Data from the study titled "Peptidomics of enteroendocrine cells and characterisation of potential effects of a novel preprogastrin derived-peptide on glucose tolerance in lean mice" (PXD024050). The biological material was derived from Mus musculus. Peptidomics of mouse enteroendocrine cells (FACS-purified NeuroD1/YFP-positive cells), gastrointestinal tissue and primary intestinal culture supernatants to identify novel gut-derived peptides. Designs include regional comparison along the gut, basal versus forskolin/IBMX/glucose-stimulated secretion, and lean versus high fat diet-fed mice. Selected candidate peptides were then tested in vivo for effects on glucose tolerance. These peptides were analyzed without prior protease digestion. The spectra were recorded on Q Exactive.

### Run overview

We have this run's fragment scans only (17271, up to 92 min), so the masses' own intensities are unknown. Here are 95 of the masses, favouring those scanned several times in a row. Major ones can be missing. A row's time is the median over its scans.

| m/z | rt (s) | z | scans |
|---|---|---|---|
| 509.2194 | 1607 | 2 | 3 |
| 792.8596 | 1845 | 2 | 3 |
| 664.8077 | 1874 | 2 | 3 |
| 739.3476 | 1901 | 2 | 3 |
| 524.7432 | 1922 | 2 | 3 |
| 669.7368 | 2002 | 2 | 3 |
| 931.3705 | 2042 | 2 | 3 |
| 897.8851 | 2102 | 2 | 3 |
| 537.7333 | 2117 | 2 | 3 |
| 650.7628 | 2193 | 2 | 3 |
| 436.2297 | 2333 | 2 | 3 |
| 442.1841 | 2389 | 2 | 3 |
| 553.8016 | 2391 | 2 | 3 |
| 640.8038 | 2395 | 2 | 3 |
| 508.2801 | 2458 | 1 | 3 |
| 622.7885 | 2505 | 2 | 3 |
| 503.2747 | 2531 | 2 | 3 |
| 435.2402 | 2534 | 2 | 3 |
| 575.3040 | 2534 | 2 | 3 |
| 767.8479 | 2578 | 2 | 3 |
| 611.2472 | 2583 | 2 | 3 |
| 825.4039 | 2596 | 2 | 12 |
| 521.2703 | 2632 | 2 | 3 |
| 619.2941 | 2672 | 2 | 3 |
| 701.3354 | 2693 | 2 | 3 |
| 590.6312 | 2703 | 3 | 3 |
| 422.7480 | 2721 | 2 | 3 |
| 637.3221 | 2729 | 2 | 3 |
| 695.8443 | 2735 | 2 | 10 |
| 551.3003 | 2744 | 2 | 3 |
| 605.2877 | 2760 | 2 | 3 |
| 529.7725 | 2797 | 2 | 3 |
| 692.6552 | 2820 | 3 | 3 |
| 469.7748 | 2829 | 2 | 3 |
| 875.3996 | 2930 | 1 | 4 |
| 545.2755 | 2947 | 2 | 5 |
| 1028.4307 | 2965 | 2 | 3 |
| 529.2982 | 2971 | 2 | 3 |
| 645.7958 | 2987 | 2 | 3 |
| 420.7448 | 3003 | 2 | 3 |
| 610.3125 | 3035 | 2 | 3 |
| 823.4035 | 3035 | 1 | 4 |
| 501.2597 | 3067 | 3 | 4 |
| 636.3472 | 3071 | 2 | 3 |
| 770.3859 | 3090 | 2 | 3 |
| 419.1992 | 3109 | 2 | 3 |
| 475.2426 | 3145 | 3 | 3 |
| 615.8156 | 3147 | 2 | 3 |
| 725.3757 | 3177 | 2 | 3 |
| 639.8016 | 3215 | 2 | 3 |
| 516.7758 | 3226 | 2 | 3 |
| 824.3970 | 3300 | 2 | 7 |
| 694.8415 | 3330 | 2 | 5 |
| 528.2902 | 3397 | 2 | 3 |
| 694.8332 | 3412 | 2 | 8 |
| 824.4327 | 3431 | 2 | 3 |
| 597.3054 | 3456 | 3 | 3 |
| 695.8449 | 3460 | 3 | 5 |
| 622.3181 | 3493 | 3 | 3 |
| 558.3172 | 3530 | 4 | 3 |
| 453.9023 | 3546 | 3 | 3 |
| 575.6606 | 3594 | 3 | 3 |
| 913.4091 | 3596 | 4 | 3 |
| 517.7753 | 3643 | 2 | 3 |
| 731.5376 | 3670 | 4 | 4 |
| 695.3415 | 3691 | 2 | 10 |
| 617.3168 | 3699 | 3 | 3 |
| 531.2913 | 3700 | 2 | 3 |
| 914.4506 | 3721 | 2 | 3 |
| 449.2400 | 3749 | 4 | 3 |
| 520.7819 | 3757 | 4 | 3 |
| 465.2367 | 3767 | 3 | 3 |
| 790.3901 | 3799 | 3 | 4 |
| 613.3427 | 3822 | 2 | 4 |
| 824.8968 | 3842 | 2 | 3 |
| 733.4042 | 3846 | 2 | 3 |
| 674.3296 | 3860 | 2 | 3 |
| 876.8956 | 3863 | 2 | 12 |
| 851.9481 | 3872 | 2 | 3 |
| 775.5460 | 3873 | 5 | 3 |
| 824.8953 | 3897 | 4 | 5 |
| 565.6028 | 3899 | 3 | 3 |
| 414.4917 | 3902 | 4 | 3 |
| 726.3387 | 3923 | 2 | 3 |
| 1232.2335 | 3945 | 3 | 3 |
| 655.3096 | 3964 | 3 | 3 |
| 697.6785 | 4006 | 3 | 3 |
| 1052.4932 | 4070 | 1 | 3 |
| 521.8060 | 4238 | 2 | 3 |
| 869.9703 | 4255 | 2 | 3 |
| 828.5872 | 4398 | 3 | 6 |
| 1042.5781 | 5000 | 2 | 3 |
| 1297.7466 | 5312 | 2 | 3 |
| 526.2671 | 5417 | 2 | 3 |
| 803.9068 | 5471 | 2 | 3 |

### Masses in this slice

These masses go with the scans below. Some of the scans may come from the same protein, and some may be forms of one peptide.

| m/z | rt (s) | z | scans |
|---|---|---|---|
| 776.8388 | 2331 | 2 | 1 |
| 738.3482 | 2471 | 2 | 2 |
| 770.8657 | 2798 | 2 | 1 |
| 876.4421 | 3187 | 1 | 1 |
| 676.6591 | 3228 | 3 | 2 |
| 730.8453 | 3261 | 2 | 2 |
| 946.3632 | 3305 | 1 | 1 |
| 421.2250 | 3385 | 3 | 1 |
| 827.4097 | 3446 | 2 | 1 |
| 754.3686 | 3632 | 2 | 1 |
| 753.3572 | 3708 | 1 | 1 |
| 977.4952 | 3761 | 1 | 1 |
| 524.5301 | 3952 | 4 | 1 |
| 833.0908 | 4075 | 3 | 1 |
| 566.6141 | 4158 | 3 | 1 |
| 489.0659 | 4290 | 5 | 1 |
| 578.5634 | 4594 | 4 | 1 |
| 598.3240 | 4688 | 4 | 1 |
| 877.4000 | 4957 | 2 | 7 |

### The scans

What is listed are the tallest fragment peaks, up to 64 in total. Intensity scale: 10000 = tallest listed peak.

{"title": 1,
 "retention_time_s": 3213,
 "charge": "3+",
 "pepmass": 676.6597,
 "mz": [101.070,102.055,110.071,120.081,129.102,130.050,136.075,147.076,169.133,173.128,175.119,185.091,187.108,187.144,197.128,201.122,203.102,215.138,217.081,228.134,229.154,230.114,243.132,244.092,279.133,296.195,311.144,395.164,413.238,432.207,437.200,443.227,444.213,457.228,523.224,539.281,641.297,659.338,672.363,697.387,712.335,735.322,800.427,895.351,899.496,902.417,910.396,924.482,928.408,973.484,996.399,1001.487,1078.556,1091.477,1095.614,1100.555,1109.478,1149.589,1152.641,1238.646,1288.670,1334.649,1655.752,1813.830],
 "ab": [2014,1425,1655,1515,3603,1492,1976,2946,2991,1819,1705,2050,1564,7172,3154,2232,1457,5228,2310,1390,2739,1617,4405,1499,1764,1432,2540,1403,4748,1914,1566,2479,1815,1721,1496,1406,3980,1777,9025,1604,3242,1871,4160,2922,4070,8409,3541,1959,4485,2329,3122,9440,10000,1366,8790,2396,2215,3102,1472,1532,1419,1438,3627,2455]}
Marked peaks: b9 = 1001.487, b8 = 902.417, a2 = 187.144, b2 = 215.138, y8 = 928.408, y5 = 641.297, y8-H2O = 910.396, y6 = 712.335, b2-H2O = 197.128, y16 = 1813.830, b10 = 1100.555, imm Q = 101.070, imm H = 110.071, y4-NH3 = 523.224, imm E = 102.055, y3-NH3 = 395.164
Candidate sequences:
- TIETRDGEVVSEATQQQH - probable, 90%
Protein: Desmin (Des, P31001)

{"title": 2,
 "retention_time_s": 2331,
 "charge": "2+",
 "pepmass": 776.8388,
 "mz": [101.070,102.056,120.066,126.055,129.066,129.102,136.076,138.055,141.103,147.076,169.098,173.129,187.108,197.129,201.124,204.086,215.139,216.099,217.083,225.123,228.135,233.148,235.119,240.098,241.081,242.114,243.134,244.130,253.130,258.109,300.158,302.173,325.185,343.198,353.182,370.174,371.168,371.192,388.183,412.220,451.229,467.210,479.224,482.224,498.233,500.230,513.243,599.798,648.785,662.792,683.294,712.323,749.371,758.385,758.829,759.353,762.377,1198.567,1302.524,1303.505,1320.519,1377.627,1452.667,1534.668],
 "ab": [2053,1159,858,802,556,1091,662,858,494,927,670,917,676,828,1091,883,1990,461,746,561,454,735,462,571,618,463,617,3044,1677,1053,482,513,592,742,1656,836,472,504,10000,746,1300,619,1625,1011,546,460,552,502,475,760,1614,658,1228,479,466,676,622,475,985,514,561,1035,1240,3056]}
Marked peaks: imm Q = 101.070, a2 = 215.139, b3-H2O = 353.182, a1 = 102.056, b4-H2O = 482.224, b11-H2O = 1302.524, y1 = 120.066, a3 = 343.198, y2 = 233.148, y12++ = 712.323, b2 = 243.134, b2-H2O = 225.123, b11 = 1320.519, b11-NH3 = 1303.505, y3-H2O = 302.173, b3 = 371.192, b4 = 500.230
Candidate sequences:
- ELQEMDKDDESLT - secure, 99%
Protein: Rho GDP-dissociation inhibitor 2 (Arhgdib, Q61599)

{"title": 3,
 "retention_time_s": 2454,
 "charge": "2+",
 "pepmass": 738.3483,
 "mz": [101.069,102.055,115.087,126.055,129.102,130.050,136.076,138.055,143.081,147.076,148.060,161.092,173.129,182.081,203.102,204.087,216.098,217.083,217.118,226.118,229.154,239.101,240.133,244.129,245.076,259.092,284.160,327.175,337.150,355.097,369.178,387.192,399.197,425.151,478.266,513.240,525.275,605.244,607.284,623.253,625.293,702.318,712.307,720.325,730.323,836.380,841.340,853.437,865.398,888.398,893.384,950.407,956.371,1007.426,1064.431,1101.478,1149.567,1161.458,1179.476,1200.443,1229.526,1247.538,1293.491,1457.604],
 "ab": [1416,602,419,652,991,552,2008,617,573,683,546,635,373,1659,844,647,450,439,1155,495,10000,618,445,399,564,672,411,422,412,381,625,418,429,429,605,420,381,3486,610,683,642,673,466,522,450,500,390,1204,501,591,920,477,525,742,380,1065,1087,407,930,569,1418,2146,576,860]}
Marked peaks: none made
Candidate sequences: unassigned
Seems to contain ions of: GGGGGGSRGSYGGGDGGY, 2+, precursor 737.80. Ions: y1 = 182.081, y2 = 239.101, b10 = 730.323, b11 = 893.384, b12 = 950.407, b13 = 1007.426, b15 = 1179.476

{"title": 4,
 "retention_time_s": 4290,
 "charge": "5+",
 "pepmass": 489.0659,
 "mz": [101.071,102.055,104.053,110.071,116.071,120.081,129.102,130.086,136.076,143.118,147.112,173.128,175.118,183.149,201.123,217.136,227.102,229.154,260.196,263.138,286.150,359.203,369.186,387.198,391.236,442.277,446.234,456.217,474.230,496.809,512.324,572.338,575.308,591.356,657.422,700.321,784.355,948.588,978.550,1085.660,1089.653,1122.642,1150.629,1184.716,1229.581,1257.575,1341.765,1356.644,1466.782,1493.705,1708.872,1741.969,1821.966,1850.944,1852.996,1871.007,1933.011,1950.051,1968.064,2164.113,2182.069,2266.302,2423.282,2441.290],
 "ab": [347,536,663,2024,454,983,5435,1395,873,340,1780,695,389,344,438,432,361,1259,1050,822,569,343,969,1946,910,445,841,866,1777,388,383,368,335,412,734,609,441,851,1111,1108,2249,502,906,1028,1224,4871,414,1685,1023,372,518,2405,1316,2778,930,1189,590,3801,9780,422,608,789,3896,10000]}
Marked peaks: p = 2441.290, y17 = 1968.064, y1-H2O = 129.102, b11 = 1257.575, y17-H2O = 1950.051, b16 = 1850.944, y15 = 1741.969, imm H = 110.071, b3 = 387.198, y1 = 147.112, b4 = 474.230, b12 = 1356.644, y1-NH3 = 130.086, a11 = 1229.581, y16 = 1871.007, y2 = 260.196, y10 = 1184.716, b3-H2O = 369.186, y16-H2O = 1852.996, y3 = 391.236, b4-H2O = 456.217, y8 = 948.588, a4 = 446.234, int(TV-CO) = 173.128, imm M = 104.053, b6 = 700.321, b2 = 286.150, imm E = 102.055, int(TV) = 201.123, y5 = 591.356, b13 = 1493.705, int(PE) = 227.102, imm Q = 101.071, a3 = 359.203
Candidate sequences:
- RETSPEQRGSEVHTKKTVMIK - secure, 99%
Protein: Desmin (Des, P31001)

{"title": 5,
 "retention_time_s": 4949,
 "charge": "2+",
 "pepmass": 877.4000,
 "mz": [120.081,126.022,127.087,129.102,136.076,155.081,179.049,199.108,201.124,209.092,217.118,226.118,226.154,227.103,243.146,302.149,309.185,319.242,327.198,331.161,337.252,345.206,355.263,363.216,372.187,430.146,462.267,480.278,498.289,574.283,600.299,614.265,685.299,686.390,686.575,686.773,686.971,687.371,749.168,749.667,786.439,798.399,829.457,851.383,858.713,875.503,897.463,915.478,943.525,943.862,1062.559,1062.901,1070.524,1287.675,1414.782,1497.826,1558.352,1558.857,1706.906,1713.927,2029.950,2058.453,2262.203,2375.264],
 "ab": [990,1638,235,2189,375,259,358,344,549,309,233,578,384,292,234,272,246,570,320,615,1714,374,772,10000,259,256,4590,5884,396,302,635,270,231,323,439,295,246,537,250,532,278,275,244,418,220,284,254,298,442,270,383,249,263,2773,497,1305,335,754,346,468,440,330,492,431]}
Marked peaks: none made
Candidate sequences: unknown

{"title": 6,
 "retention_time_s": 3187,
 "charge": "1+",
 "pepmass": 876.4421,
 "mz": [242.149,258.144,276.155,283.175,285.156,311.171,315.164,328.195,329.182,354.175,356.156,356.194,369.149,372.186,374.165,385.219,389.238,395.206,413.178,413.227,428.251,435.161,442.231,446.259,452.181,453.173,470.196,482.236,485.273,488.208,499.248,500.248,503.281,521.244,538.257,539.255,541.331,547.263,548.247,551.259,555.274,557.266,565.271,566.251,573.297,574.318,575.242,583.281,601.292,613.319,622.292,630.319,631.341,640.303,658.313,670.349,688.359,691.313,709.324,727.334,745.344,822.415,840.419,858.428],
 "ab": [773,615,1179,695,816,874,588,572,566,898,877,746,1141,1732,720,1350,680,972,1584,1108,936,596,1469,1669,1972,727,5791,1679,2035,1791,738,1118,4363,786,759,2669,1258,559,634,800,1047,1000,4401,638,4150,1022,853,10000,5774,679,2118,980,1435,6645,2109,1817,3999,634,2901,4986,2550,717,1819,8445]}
Marked peaks: b8-H2O = 583.281, p-H2O = 858.428, b9-H2O = 640.303, b7-H2O = 470.196, b8 = 601.292, b10-H2O = 727.334, y6 = 503.281, a8 = 573.297, y9 = 688.359, b10 = 745.344, b9 = 658.313, y6-H2O = 485.273, y9-H2O = 670.349, b7 = 488.208, y5 = 446.259, b6-H2O = 413.178, y8 = 631.341, y3 = 276.155, y7 = 574.318, a9 = 630.319, y5-H2O = 428.251, b5-H2O = 356.156, int(GGLG) = 285.156, b5 = 374.165, y4 = 389.238, y3-H2O = 258.144, int(GLGS) = 315.164
Candidate sequences:
- TSGGAGGLGSL - secure, 99%
Protein: Desmin (Des, P31001)

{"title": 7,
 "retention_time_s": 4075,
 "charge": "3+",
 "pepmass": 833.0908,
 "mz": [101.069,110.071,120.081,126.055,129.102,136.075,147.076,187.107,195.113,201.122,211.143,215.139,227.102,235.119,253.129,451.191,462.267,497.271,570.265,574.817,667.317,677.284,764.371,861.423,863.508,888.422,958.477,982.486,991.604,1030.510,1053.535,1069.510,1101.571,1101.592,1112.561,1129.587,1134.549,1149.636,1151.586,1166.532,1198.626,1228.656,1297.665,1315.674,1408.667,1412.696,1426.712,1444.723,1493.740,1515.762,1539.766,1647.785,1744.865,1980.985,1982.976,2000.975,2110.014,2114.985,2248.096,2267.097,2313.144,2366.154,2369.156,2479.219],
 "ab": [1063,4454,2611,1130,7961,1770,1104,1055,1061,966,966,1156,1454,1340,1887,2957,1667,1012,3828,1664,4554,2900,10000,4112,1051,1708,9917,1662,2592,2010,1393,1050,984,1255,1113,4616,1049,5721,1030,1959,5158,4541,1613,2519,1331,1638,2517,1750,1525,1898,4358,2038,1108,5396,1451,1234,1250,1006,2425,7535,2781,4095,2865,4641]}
Marked peaks: b20 = 2267.097, b10 = 1129.587, b11 = 1228.656, imm H = 110.071, b21 = 2366.154, y21 = 2369.156, b12 = 1315.674, b13-H2O = 1426.712, b9 = 1030.510, b14 = 1515.762, b13 = 1444.723, y8 = 982.486, b12-H2O = 1297.665, b18-H2O = 1982.976, y9 = 1053.535, a10 = 1101.592, b18 = 2000.975, b10-NH3 = 1112.561, b16 = 1744.865, imm Q = 101.069, b19++ = 1069.510, y20++ = 1134.549, y4 = 497.271
Candidate sequences:
- KTIETRDGEVVSEATQQQHEVL - secure, 99%
Protein: Desmin (Des, P31001)

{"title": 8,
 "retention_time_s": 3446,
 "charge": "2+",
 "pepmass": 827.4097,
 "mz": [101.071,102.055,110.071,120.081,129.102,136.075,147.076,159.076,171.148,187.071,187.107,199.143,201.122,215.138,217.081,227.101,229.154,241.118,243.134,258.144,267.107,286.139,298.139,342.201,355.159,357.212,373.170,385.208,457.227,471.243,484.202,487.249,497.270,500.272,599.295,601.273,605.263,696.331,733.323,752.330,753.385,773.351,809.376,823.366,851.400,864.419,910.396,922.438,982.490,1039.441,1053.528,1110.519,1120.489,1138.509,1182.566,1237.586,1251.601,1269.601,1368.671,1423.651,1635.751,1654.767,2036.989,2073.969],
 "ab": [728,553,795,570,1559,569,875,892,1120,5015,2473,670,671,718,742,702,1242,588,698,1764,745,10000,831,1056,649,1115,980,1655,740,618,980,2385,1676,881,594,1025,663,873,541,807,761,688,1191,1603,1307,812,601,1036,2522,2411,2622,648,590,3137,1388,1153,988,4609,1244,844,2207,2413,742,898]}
Relative to scan 7, this peptide measures about 843.45 Da lighter. Shared peaks include that scan's y4, y8 and y9. Moved by the same mass: scan 7's b9 to 187.071 (b2 here), b10 to 286.139 (b3 here), b11 to 385.208 (b4 here), b20 to 1423.651 (b13 here).
Marked peaks: b3 = 286.139, b2 = 187.071, y11 = 1269.601, y9 = 1053.528, y8 = 982.490, int(VS) = 187.107, a3 = 258.144, y4 = 497.270, b4 = 385.208, y10 = 1182.566, y12 = 1368.671, int(VV-CO) = 171.148, a4 = 357.212, y3-H2O = 342.201, y11-H2O = 1251.601, a2 = 159.076, b13 = 1423.651, y7-NH3 = 864.419, imm H = 110.071, y6 = 753.385, int(HE) = 267.107, int(SE) = 217.081, imm Q = 101.071, int(VV) = 199.143, imm E = 102.055
Candidate sequences:
- GEVVSEATQQQHEVL - secure, 99%
Protein: Desmin (Des, P31001)

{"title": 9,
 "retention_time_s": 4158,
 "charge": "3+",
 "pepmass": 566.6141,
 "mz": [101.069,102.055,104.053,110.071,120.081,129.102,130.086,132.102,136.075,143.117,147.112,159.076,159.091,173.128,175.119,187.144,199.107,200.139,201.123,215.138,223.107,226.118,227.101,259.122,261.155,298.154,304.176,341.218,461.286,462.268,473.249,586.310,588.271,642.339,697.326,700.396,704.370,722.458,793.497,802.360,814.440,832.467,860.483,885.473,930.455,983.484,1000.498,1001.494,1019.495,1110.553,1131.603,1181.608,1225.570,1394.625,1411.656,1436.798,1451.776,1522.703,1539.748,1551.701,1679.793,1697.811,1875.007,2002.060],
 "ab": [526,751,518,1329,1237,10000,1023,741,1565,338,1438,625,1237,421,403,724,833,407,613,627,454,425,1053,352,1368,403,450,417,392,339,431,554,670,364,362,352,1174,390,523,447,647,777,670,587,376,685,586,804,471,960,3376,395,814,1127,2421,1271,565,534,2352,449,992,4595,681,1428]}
Marked peaks: y1-H2O = 129.102, p = 1697.811, y10 = 1411.656, y11 = 1539.748, imm Y = 136.075, y1 = 147.112, imm W = 159.091, y5 = 704.370, y10-NH3 = 1394.625, y1-NH3 = 130.086, y8 = 1110.553, y9 = 1225.570, y6 = 832.467, imm E = 102.055, b5 = 588.271, b2 = 159.076, b12 = 1551.701, b4 = 473.249, y3 = 461.286, y7-NH3 = 930.455, y10-H2O++ = 697.326
Candidate sequences:
- SAKWDYDKNEWKK - secure, 99%
Protein: Cytochrome c oxidase subunit 4 isoform 1, mitochondrial (Cox4i1, P19783)

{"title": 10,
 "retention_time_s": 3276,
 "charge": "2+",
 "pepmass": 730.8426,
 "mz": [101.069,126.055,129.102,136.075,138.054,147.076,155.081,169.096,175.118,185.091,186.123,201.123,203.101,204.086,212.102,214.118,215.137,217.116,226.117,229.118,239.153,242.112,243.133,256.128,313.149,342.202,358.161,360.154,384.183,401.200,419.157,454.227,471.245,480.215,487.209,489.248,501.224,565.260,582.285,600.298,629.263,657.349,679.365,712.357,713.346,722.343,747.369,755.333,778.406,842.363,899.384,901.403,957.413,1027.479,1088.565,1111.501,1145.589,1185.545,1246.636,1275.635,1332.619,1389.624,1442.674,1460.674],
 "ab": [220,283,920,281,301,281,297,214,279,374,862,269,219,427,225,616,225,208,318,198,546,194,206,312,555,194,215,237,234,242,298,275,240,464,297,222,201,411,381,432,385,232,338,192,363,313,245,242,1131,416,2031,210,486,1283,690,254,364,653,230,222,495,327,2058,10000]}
Marked peaks: p = 1460.674, y9 = 899.384, y10 = 1027.479, y12 = 1185.545, y13 = 1332.619, y8 = 842.363, y14 = 1389.624, y1 = 175.118, y11-NH3 = 1111.501, y7 = 755.333, a2 = 101.069
Candidate sequences:
- AGFGTKGSSSSMTSR - secure, 99%
Protein: Desmin (Des, P31001)

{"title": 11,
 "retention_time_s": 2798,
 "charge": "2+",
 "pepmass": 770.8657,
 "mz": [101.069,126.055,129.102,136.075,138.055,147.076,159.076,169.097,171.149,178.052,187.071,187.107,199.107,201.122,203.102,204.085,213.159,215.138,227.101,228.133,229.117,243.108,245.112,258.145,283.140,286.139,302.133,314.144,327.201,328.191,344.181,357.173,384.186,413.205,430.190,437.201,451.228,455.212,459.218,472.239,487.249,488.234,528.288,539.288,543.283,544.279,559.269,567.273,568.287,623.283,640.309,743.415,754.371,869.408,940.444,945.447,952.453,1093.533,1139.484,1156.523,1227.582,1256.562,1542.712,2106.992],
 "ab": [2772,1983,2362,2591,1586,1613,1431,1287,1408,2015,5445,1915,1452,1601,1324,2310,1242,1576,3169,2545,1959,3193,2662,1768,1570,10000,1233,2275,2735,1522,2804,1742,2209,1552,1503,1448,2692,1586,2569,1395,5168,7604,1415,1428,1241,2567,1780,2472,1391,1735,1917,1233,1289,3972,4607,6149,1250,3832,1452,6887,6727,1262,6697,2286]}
Relative to scan 8, the neutral mass is about 113.09 Da lighter. Shared peaks include that scan's b2 and b3. Moved by the same mass: scan 8's y4 to 384.186 (y3 here), y6 to 640.309 (y5 here), y8 to 869.408 (y7 here), y9 to 940.444 (y8 here), y11 to 1156.523 (y10 here).
Marked peaks: b3 = 286.139, y10 = 1156.523, b2 = 187.071, y8 = 940.444, y7 = 869.408, imm Q = 101.069, y3 = 384.186, y2-H2O = 229.117, y5 = 640.309, a3 = 258.145, int(EATQ) = 430.190, y10-NH3 = 1139.484, a2 = 159.076, b5 = 472.239, int(EAT) = 302.133
Candidate sequences:
- GEVVSEATQQQHEV - secure, 99%
Protein: Desmin (Des, P31001)

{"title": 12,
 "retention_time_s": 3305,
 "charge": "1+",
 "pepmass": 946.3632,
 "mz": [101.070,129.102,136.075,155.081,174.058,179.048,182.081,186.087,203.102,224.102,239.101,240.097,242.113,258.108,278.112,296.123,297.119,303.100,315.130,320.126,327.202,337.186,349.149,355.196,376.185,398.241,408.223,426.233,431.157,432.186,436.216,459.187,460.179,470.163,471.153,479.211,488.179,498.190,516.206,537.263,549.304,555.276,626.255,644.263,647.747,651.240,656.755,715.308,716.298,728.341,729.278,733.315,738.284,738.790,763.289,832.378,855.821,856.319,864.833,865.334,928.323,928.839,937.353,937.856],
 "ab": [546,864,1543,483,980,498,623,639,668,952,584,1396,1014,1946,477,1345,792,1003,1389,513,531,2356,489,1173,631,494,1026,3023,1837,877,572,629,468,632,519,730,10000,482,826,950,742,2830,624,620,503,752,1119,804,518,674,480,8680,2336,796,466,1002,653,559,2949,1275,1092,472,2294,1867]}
Marked peaks: b4 = 488.179, b3 = 431.157, imm Y = 136.075, int(EQG) = 315.130, y3 = 296.123, b2 = 303.100, b1 = 174.058, y5 = 516.206, int(EQG-H2O) = 297.119, b5 = 651.240, b4-H2O = 470.163, y4 = 459.187, y1 = 182.081, y6 = 644.263, y2 = 239.101, imm Q = 101.070, b4-NH3 = 471.153, int(QGY) = 349.149, y3-H2O = 278.112
Candidate sequences:
- (+42.01)-MEQGYGGY - secure, 99%
Protein: A-kinase anchor protein 8 (Akap8, Q9DBR0)

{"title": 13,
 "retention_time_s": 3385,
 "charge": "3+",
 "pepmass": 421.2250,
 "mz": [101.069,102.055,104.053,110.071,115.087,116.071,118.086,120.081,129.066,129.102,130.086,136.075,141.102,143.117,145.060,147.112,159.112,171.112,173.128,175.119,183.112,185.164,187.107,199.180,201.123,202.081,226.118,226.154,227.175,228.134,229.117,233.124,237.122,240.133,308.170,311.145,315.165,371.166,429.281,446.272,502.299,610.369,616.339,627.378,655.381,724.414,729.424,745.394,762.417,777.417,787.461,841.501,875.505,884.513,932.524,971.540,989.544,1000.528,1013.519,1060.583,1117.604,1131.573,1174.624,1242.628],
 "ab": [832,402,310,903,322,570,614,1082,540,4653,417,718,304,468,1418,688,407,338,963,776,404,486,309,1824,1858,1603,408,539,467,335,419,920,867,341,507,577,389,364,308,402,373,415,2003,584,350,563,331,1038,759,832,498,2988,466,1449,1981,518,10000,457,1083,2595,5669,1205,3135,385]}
Marked peaks: y10 = 989.544, y12 = 1117.604, y13 = 1174.624, y11 = 1060.583, y9 = 932.524, int(SL) = 201.123, b3 = 202.081, b2 = 145.060, y7-NH3 = 745.394, int(SL-CO) = 173.128, y1 = 175.119, y7 = 762.417, int(GA) = 129.066, y10-H2O = 971.540, int(GL-CO) = 143.117, y8 = 875.505, int(SL-H2O) = 183.112, int(GLGS) = 315.165, int(GL) = 171.112, int(GGL) = 228.134
Candidate sequences:
- SGGAGGLGSLRSSR - secure, 99%
Protein: Desmin (Des, P31001)

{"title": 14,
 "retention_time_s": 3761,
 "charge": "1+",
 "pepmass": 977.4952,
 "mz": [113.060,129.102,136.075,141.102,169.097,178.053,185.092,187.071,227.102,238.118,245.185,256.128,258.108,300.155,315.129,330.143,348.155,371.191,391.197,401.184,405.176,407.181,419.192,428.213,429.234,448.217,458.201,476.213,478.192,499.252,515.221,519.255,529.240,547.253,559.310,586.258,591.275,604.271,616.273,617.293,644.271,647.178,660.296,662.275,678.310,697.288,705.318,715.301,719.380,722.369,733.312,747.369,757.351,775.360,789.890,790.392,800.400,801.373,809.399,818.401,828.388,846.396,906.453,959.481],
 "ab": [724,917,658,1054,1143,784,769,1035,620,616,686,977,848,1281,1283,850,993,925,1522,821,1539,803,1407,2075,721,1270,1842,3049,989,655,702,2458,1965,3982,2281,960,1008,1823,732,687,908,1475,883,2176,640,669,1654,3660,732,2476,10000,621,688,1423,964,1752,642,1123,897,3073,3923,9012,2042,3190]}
Marked peaks: b8 = 733.312, b9 = 846.396, b6 = 547.253, b9-H2O = 828.388, b8-H2O = 715.301, p-H2O = 959.481, a9 = 818.401, b5 = 476.213, y7 = 722.369, a6 = 519.255, y6 = 559.310, y9 = 906.453, b6-H2O = 529.240, b5-H2O = 458.201, b7 = 604.271, a8 = 705.318, int(PSYG) = 405.176, a4 = 391.197, b4 = 419.192, int(GAGE) = 315.129, int(GEL) = 300.155, a5 = 448.217, b2 = 169.097, a2 = 141.102, int(GE) = 187.071, int(PSY) = 348.155, b3 = 256.128, b7-H2O = 586.258, int(AGEL) = 371.191, y8 = 809.399, int(PSY-H2O) = 330.143, int(AGE) = 258.108, int(PS) = 185.092, y2 = 245.185, imm Y = 136.075
Candidate sequences:
- APSYGAGELL - secure, 99%
Protein: Desmin (Des, P31001)

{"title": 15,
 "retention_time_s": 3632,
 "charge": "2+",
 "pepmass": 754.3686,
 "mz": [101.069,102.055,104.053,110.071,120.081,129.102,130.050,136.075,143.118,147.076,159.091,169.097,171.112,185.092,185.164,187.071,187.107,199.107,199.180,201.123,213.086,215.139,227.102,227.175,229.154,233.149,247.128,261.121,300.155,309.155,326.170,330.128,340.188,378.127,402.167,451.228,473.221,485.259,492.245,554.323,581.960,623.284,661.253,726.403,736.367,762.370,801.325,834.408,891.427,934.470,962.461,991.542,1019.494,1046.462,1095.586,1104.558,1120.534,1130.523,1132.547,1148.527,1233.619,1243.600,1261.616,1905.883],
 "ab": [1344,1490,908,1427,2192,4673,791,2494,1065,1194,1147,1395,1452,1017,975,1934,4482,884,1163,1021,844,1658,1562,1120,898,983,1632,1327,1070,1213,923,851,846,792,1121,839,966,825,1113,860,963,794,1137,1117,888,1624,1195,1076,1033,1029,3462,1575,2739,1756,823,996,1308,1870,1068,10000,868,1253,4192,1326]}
Marked peaks: b12 = 1148.527, b13 = 1261.616, b10 = 962.461, b11 = 1019.494, imm Y = 136.075, b12-H2O = 1130.523, y2 = 247.128, imm E = 102.055, a12 = 1120.534, b13-H2O = 1243.600, b8 = 834.408, int(GEL) = 300.155, b9 = 891.427, a10 = 934.470, b10-NH3++ = 473.221, a13 = 1233.619
Candidate sequences:
- GTTRAPSYGAGELLD - probable, 90%
Protein: Desmin (Des, P31001)

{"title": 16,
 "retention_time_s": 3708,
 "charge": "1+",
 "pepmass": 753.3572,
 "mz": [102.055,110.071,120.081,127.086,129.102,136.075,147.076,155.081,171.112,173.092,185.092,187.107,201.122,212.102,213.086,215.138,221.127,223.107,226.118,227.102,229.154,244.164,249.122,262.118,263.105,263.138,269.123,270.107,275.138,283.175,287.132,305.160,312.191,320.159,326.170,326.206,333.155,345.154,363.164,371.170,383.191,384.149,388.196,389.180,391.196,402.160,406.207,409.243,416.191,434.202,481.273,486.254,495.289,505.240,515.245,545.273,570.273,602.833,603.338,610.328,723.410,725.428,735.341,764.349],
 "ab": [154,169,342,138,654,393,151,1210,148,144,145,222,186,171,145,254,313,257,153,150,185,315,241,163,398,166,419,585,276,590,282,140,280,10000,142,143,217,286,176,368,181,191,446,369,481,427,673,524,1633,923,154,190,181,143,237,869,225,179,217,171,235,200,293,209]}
Marked peaks: y3 = 320.159, b5-H2O = 416.191, int(PG) = 155.081, b5 = 434.202, a5 = 406.207, y4 = 391.196, imm F = 120.081, a2 = 221.127, p-H2O = 735.341, b4-H2O = 345.154, y2 = 223.107, b2 = 249.122, int(FGGA) = 333.155, b4 = 363.164, int(FGG) = 262.118, int(GAP) = 226.118, y6 = 505.240, int(PG-CO) = 127.086
Candidate sequences:
- TFGGAPGF - secure, 98%
Protein: Desmin (Des, P31001)

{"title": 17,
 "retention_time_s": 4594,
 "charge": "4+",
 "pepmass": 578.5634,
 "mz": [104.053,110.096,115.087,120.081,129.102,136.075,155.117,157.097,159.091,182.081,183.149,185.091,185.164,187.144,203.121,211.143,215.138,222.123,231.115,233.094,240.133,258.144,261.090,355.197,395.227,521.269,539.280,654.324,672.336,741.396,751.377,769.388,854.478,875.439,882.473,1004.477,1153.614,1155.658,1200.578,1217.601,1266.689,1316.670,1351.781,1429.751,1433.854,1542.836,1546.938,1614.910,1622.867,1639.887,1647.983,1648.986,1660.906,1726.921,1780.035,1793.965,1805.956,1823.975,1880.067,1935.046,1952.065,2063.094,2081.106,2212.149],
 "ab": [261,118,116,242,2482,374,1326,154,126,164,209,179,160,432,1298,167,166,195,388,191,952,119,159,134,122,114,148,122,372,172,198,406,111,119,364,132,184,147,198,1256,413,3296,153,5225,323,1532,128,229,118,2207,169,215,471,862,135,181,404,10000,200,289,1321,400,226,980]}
Marked peaks: y15 = 1823.975, y11 = 1429.751, y10 = 1316.670, int(VG-CO) = 129.102, y13 = 1639.887, y12 = 1542.836, y16 = 1952.065, a2 = 203.121, y9 = 1217.601, y18 = 2212.149, int(EK-H2O) = 240.133, y14 = 1726.921, b7 = 769.388, y15-H2O = 1805.956, y17-H2O = 2063.094, b2 = 231.115, imm Y = 136.075, b6 = 672.336, b8 = 882.473, y16-NH3 = 1935.046, imm M = 104.053, imm F = 120.081, y17 = 2081.106, int(PL-CO) = 183.149, b7-H2O = 751.377, y9-NH3 = 1200.578, int(ME-CO) = 233.094, int(PS) = 185.091, a7 = 741.396, int(PL) = 211.143, y1 = 182.081, int(ME) = 261.090, int(VG) = 157.097, int(EKP) = 355.197, y7 = 1004.477, int(PSPL) = 395.227, b6-H2O = 654.324, y6 = 875.439, int(EK) = 258.144, y13-NH3 = 1622.867, a8 = 854.478
Candidate sequences:
- VMEKPSPLLVGREFVRQYY - secure, 99%
Protein: Ras GTPase-activating protein-binding protein 1 (G3bp1, P97855) (or a close relative)

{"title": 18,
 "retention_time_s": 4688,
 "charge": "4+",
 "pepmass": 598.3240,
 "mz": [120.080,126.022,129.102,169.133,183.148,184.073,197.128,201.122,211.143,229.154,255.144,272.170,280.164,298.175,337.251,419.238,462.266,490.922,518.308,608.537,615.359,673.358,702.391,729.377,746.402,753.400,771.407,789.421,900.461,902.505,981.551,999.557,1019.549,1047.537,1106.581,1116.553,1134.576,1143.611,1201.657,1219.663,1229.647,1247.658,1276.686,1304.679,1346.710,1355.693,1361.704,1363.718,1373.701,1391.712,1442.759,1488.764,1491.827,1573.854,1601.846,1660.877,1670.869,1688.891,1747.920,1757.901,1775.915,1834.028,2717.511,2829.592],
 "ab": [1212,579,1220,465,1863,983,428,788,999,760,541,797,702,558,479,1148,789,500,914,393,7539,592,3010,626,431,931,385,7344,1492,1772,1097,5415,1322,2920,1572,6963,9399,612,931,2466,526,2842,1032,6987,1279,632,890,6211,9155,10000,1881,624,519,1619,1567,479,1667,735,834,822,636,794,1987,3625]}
Marked peaks: b14 = 1391.712, b11 = 1134.576, b14-H2O = 1373.701, y5 = 615.359, y7 = 789.421, b13 = 1304.679, a14 = 1363.718, y9 = 999.557, y6 = 702.391, b10 = 1047.537, b12 = 1247.658, a12 = 1219.663, int(PL-CO) = 183.148, y8 = 902.505, b17-H2O = 1670.869, a16 = 1573.854, a11 = 1106.581, b16 = 1601.846, a10 = 1019.549, imm F = 120.080, y3 = 419.238, y9-H2O = 981.551, a13 = 1276.686, int(PL) = 211.143, y4 = 518.308, a18 = 1747.920, b18-H2O = 1757.901, y2 = 272.170, int(SL) = 201.122, b17 = 1688.891, int(SPL-H2O) = 280.164, b18 = 1775.915, b7-NH3 = 729.377, b15 = 1488.764, y11 = 1143.611, int(SPL) = 298.175, y2-NH3 = 255.144, b12-H2O = 1229.647, a17 = 1660.877, int(PV-CO) = 169.133, b7 = 746.402, int(PV) = 197.128, y7-H2O = 771.407
Candidate sequences:
- RRTFGGAPGFSLGSPLSSPVFPR - secure, 99%
Protein: Desmin (Des, P31001)

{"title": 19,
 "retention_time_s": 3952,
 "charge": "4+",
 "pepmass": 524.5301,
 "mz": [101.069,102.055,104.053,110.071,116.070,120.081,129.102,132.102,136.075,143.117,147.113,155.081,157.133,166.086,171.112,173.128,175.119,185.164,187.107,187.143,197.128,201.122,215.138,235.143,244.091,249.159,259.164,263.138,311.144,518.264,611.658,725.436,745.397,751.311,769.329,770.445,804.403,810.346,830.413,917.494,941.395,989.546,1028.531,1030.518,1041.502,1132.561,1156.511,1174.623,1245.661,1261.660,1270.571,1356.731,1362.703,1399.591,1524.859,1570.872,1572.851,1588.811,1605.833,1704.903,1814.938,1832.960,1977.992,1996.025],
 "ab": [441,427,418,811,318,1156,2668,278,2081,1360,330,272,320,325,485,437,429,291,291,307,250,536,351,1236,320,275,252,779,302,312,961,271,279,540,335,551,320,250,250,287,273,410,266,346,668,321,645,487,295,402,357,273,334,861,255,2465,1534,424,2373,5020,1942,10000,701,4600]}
Compared with scan 13, the neutral mass is about 833.44 Da heavier. Recurring here: that scan's y1, y10 and y13.
Marked peaks: y19 = 1832.960, y18 = 1704.903, y20 = 1996.025, y17 = 1605.833, imm Y = 136.075, y19-H2O = 1814.938, int(GL-CO) = 143.117, a2 = 235.143, y19+++ = 611.658, b2 = 263.138, int(SL) = 201.122, y13 = 1174.623, int(GL) = 171.112, imm Q = 101.069, int(SL-CO) = 173.128, y1 = 175.119, y17-NH3 = 1588.811, y10 = 989.546, y14 = 1261.660, y15 = 1362.703, b10++ = 518.264, int(VS) = 187.107, y7-NH3 = 745.397
Candidate sequences:
- VYQVSRTSGGAGGLGSLRSSR - secure, 99%
Protein: Desmin (Des, P31001)

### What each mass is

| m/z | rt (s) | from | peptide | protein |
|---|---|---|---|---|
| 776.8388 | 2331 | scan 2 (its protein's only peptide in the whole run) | ELQEMDKDDESLT | Arhgdib (rests on one peptide) |
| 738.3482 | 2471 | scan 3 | no label | - |
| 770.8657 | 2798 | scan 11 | GEVVSEATQQQHEV | Des |
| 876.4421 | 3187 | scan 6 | TSGGAGGLGSL | Des |
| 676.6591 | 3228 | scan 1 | TIETRDGEVVSEATQQQH | Des |
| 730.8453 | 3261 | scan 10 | AGFGTKGSSSSMTSR | Des |
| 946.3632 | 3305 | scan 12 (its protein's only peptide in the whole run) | (+42.01)-MEQGYGGY | Akap8 (rests on one peptide) |
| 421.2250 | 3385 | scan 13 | SGGAGGLGSLRSSR | Des |
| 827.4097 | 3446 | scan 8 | GEVVSEATQQQHEVL | Des |
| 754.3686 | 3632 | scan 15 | GTTRAPSYGAGELLD | Des |
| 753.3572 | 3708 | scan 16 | TFGGAPGF | Des |
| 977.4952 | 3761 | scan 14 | APSYGAGELL | Des |
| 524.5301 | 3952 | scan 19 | VYQVSRTSGGAGGLGSLRSSR | Des |
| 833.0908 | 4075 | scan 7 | KTIETRDGEVVSEATQQQHEVL | Des |
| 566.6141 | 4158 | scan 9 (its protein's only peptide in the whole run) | SAKWDYDKNEWKK | Cox4i1 (rests on one peptide) |
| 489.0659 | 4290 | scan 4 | RETSPEQRGSEVHTKKTVMIK | Des |
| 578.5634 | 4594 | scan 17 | VMEKPSPLLVGREFVRQYY | G3bp1 (or a close relative) |
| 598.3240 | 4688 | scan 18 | RRTFGGAPGFSLGSPLSSPVFPR | Des |
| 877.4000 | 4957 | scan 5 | no label | - |

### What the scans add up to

- Scans 1, 4, 6, 7, 8, 10, 11, 13, 14, 15, 16, 18 and 19: 13 peptides of Desmin (Des, P31001). These scans cover residues 15-73, 75-89 and 428-469 of its 469 residues.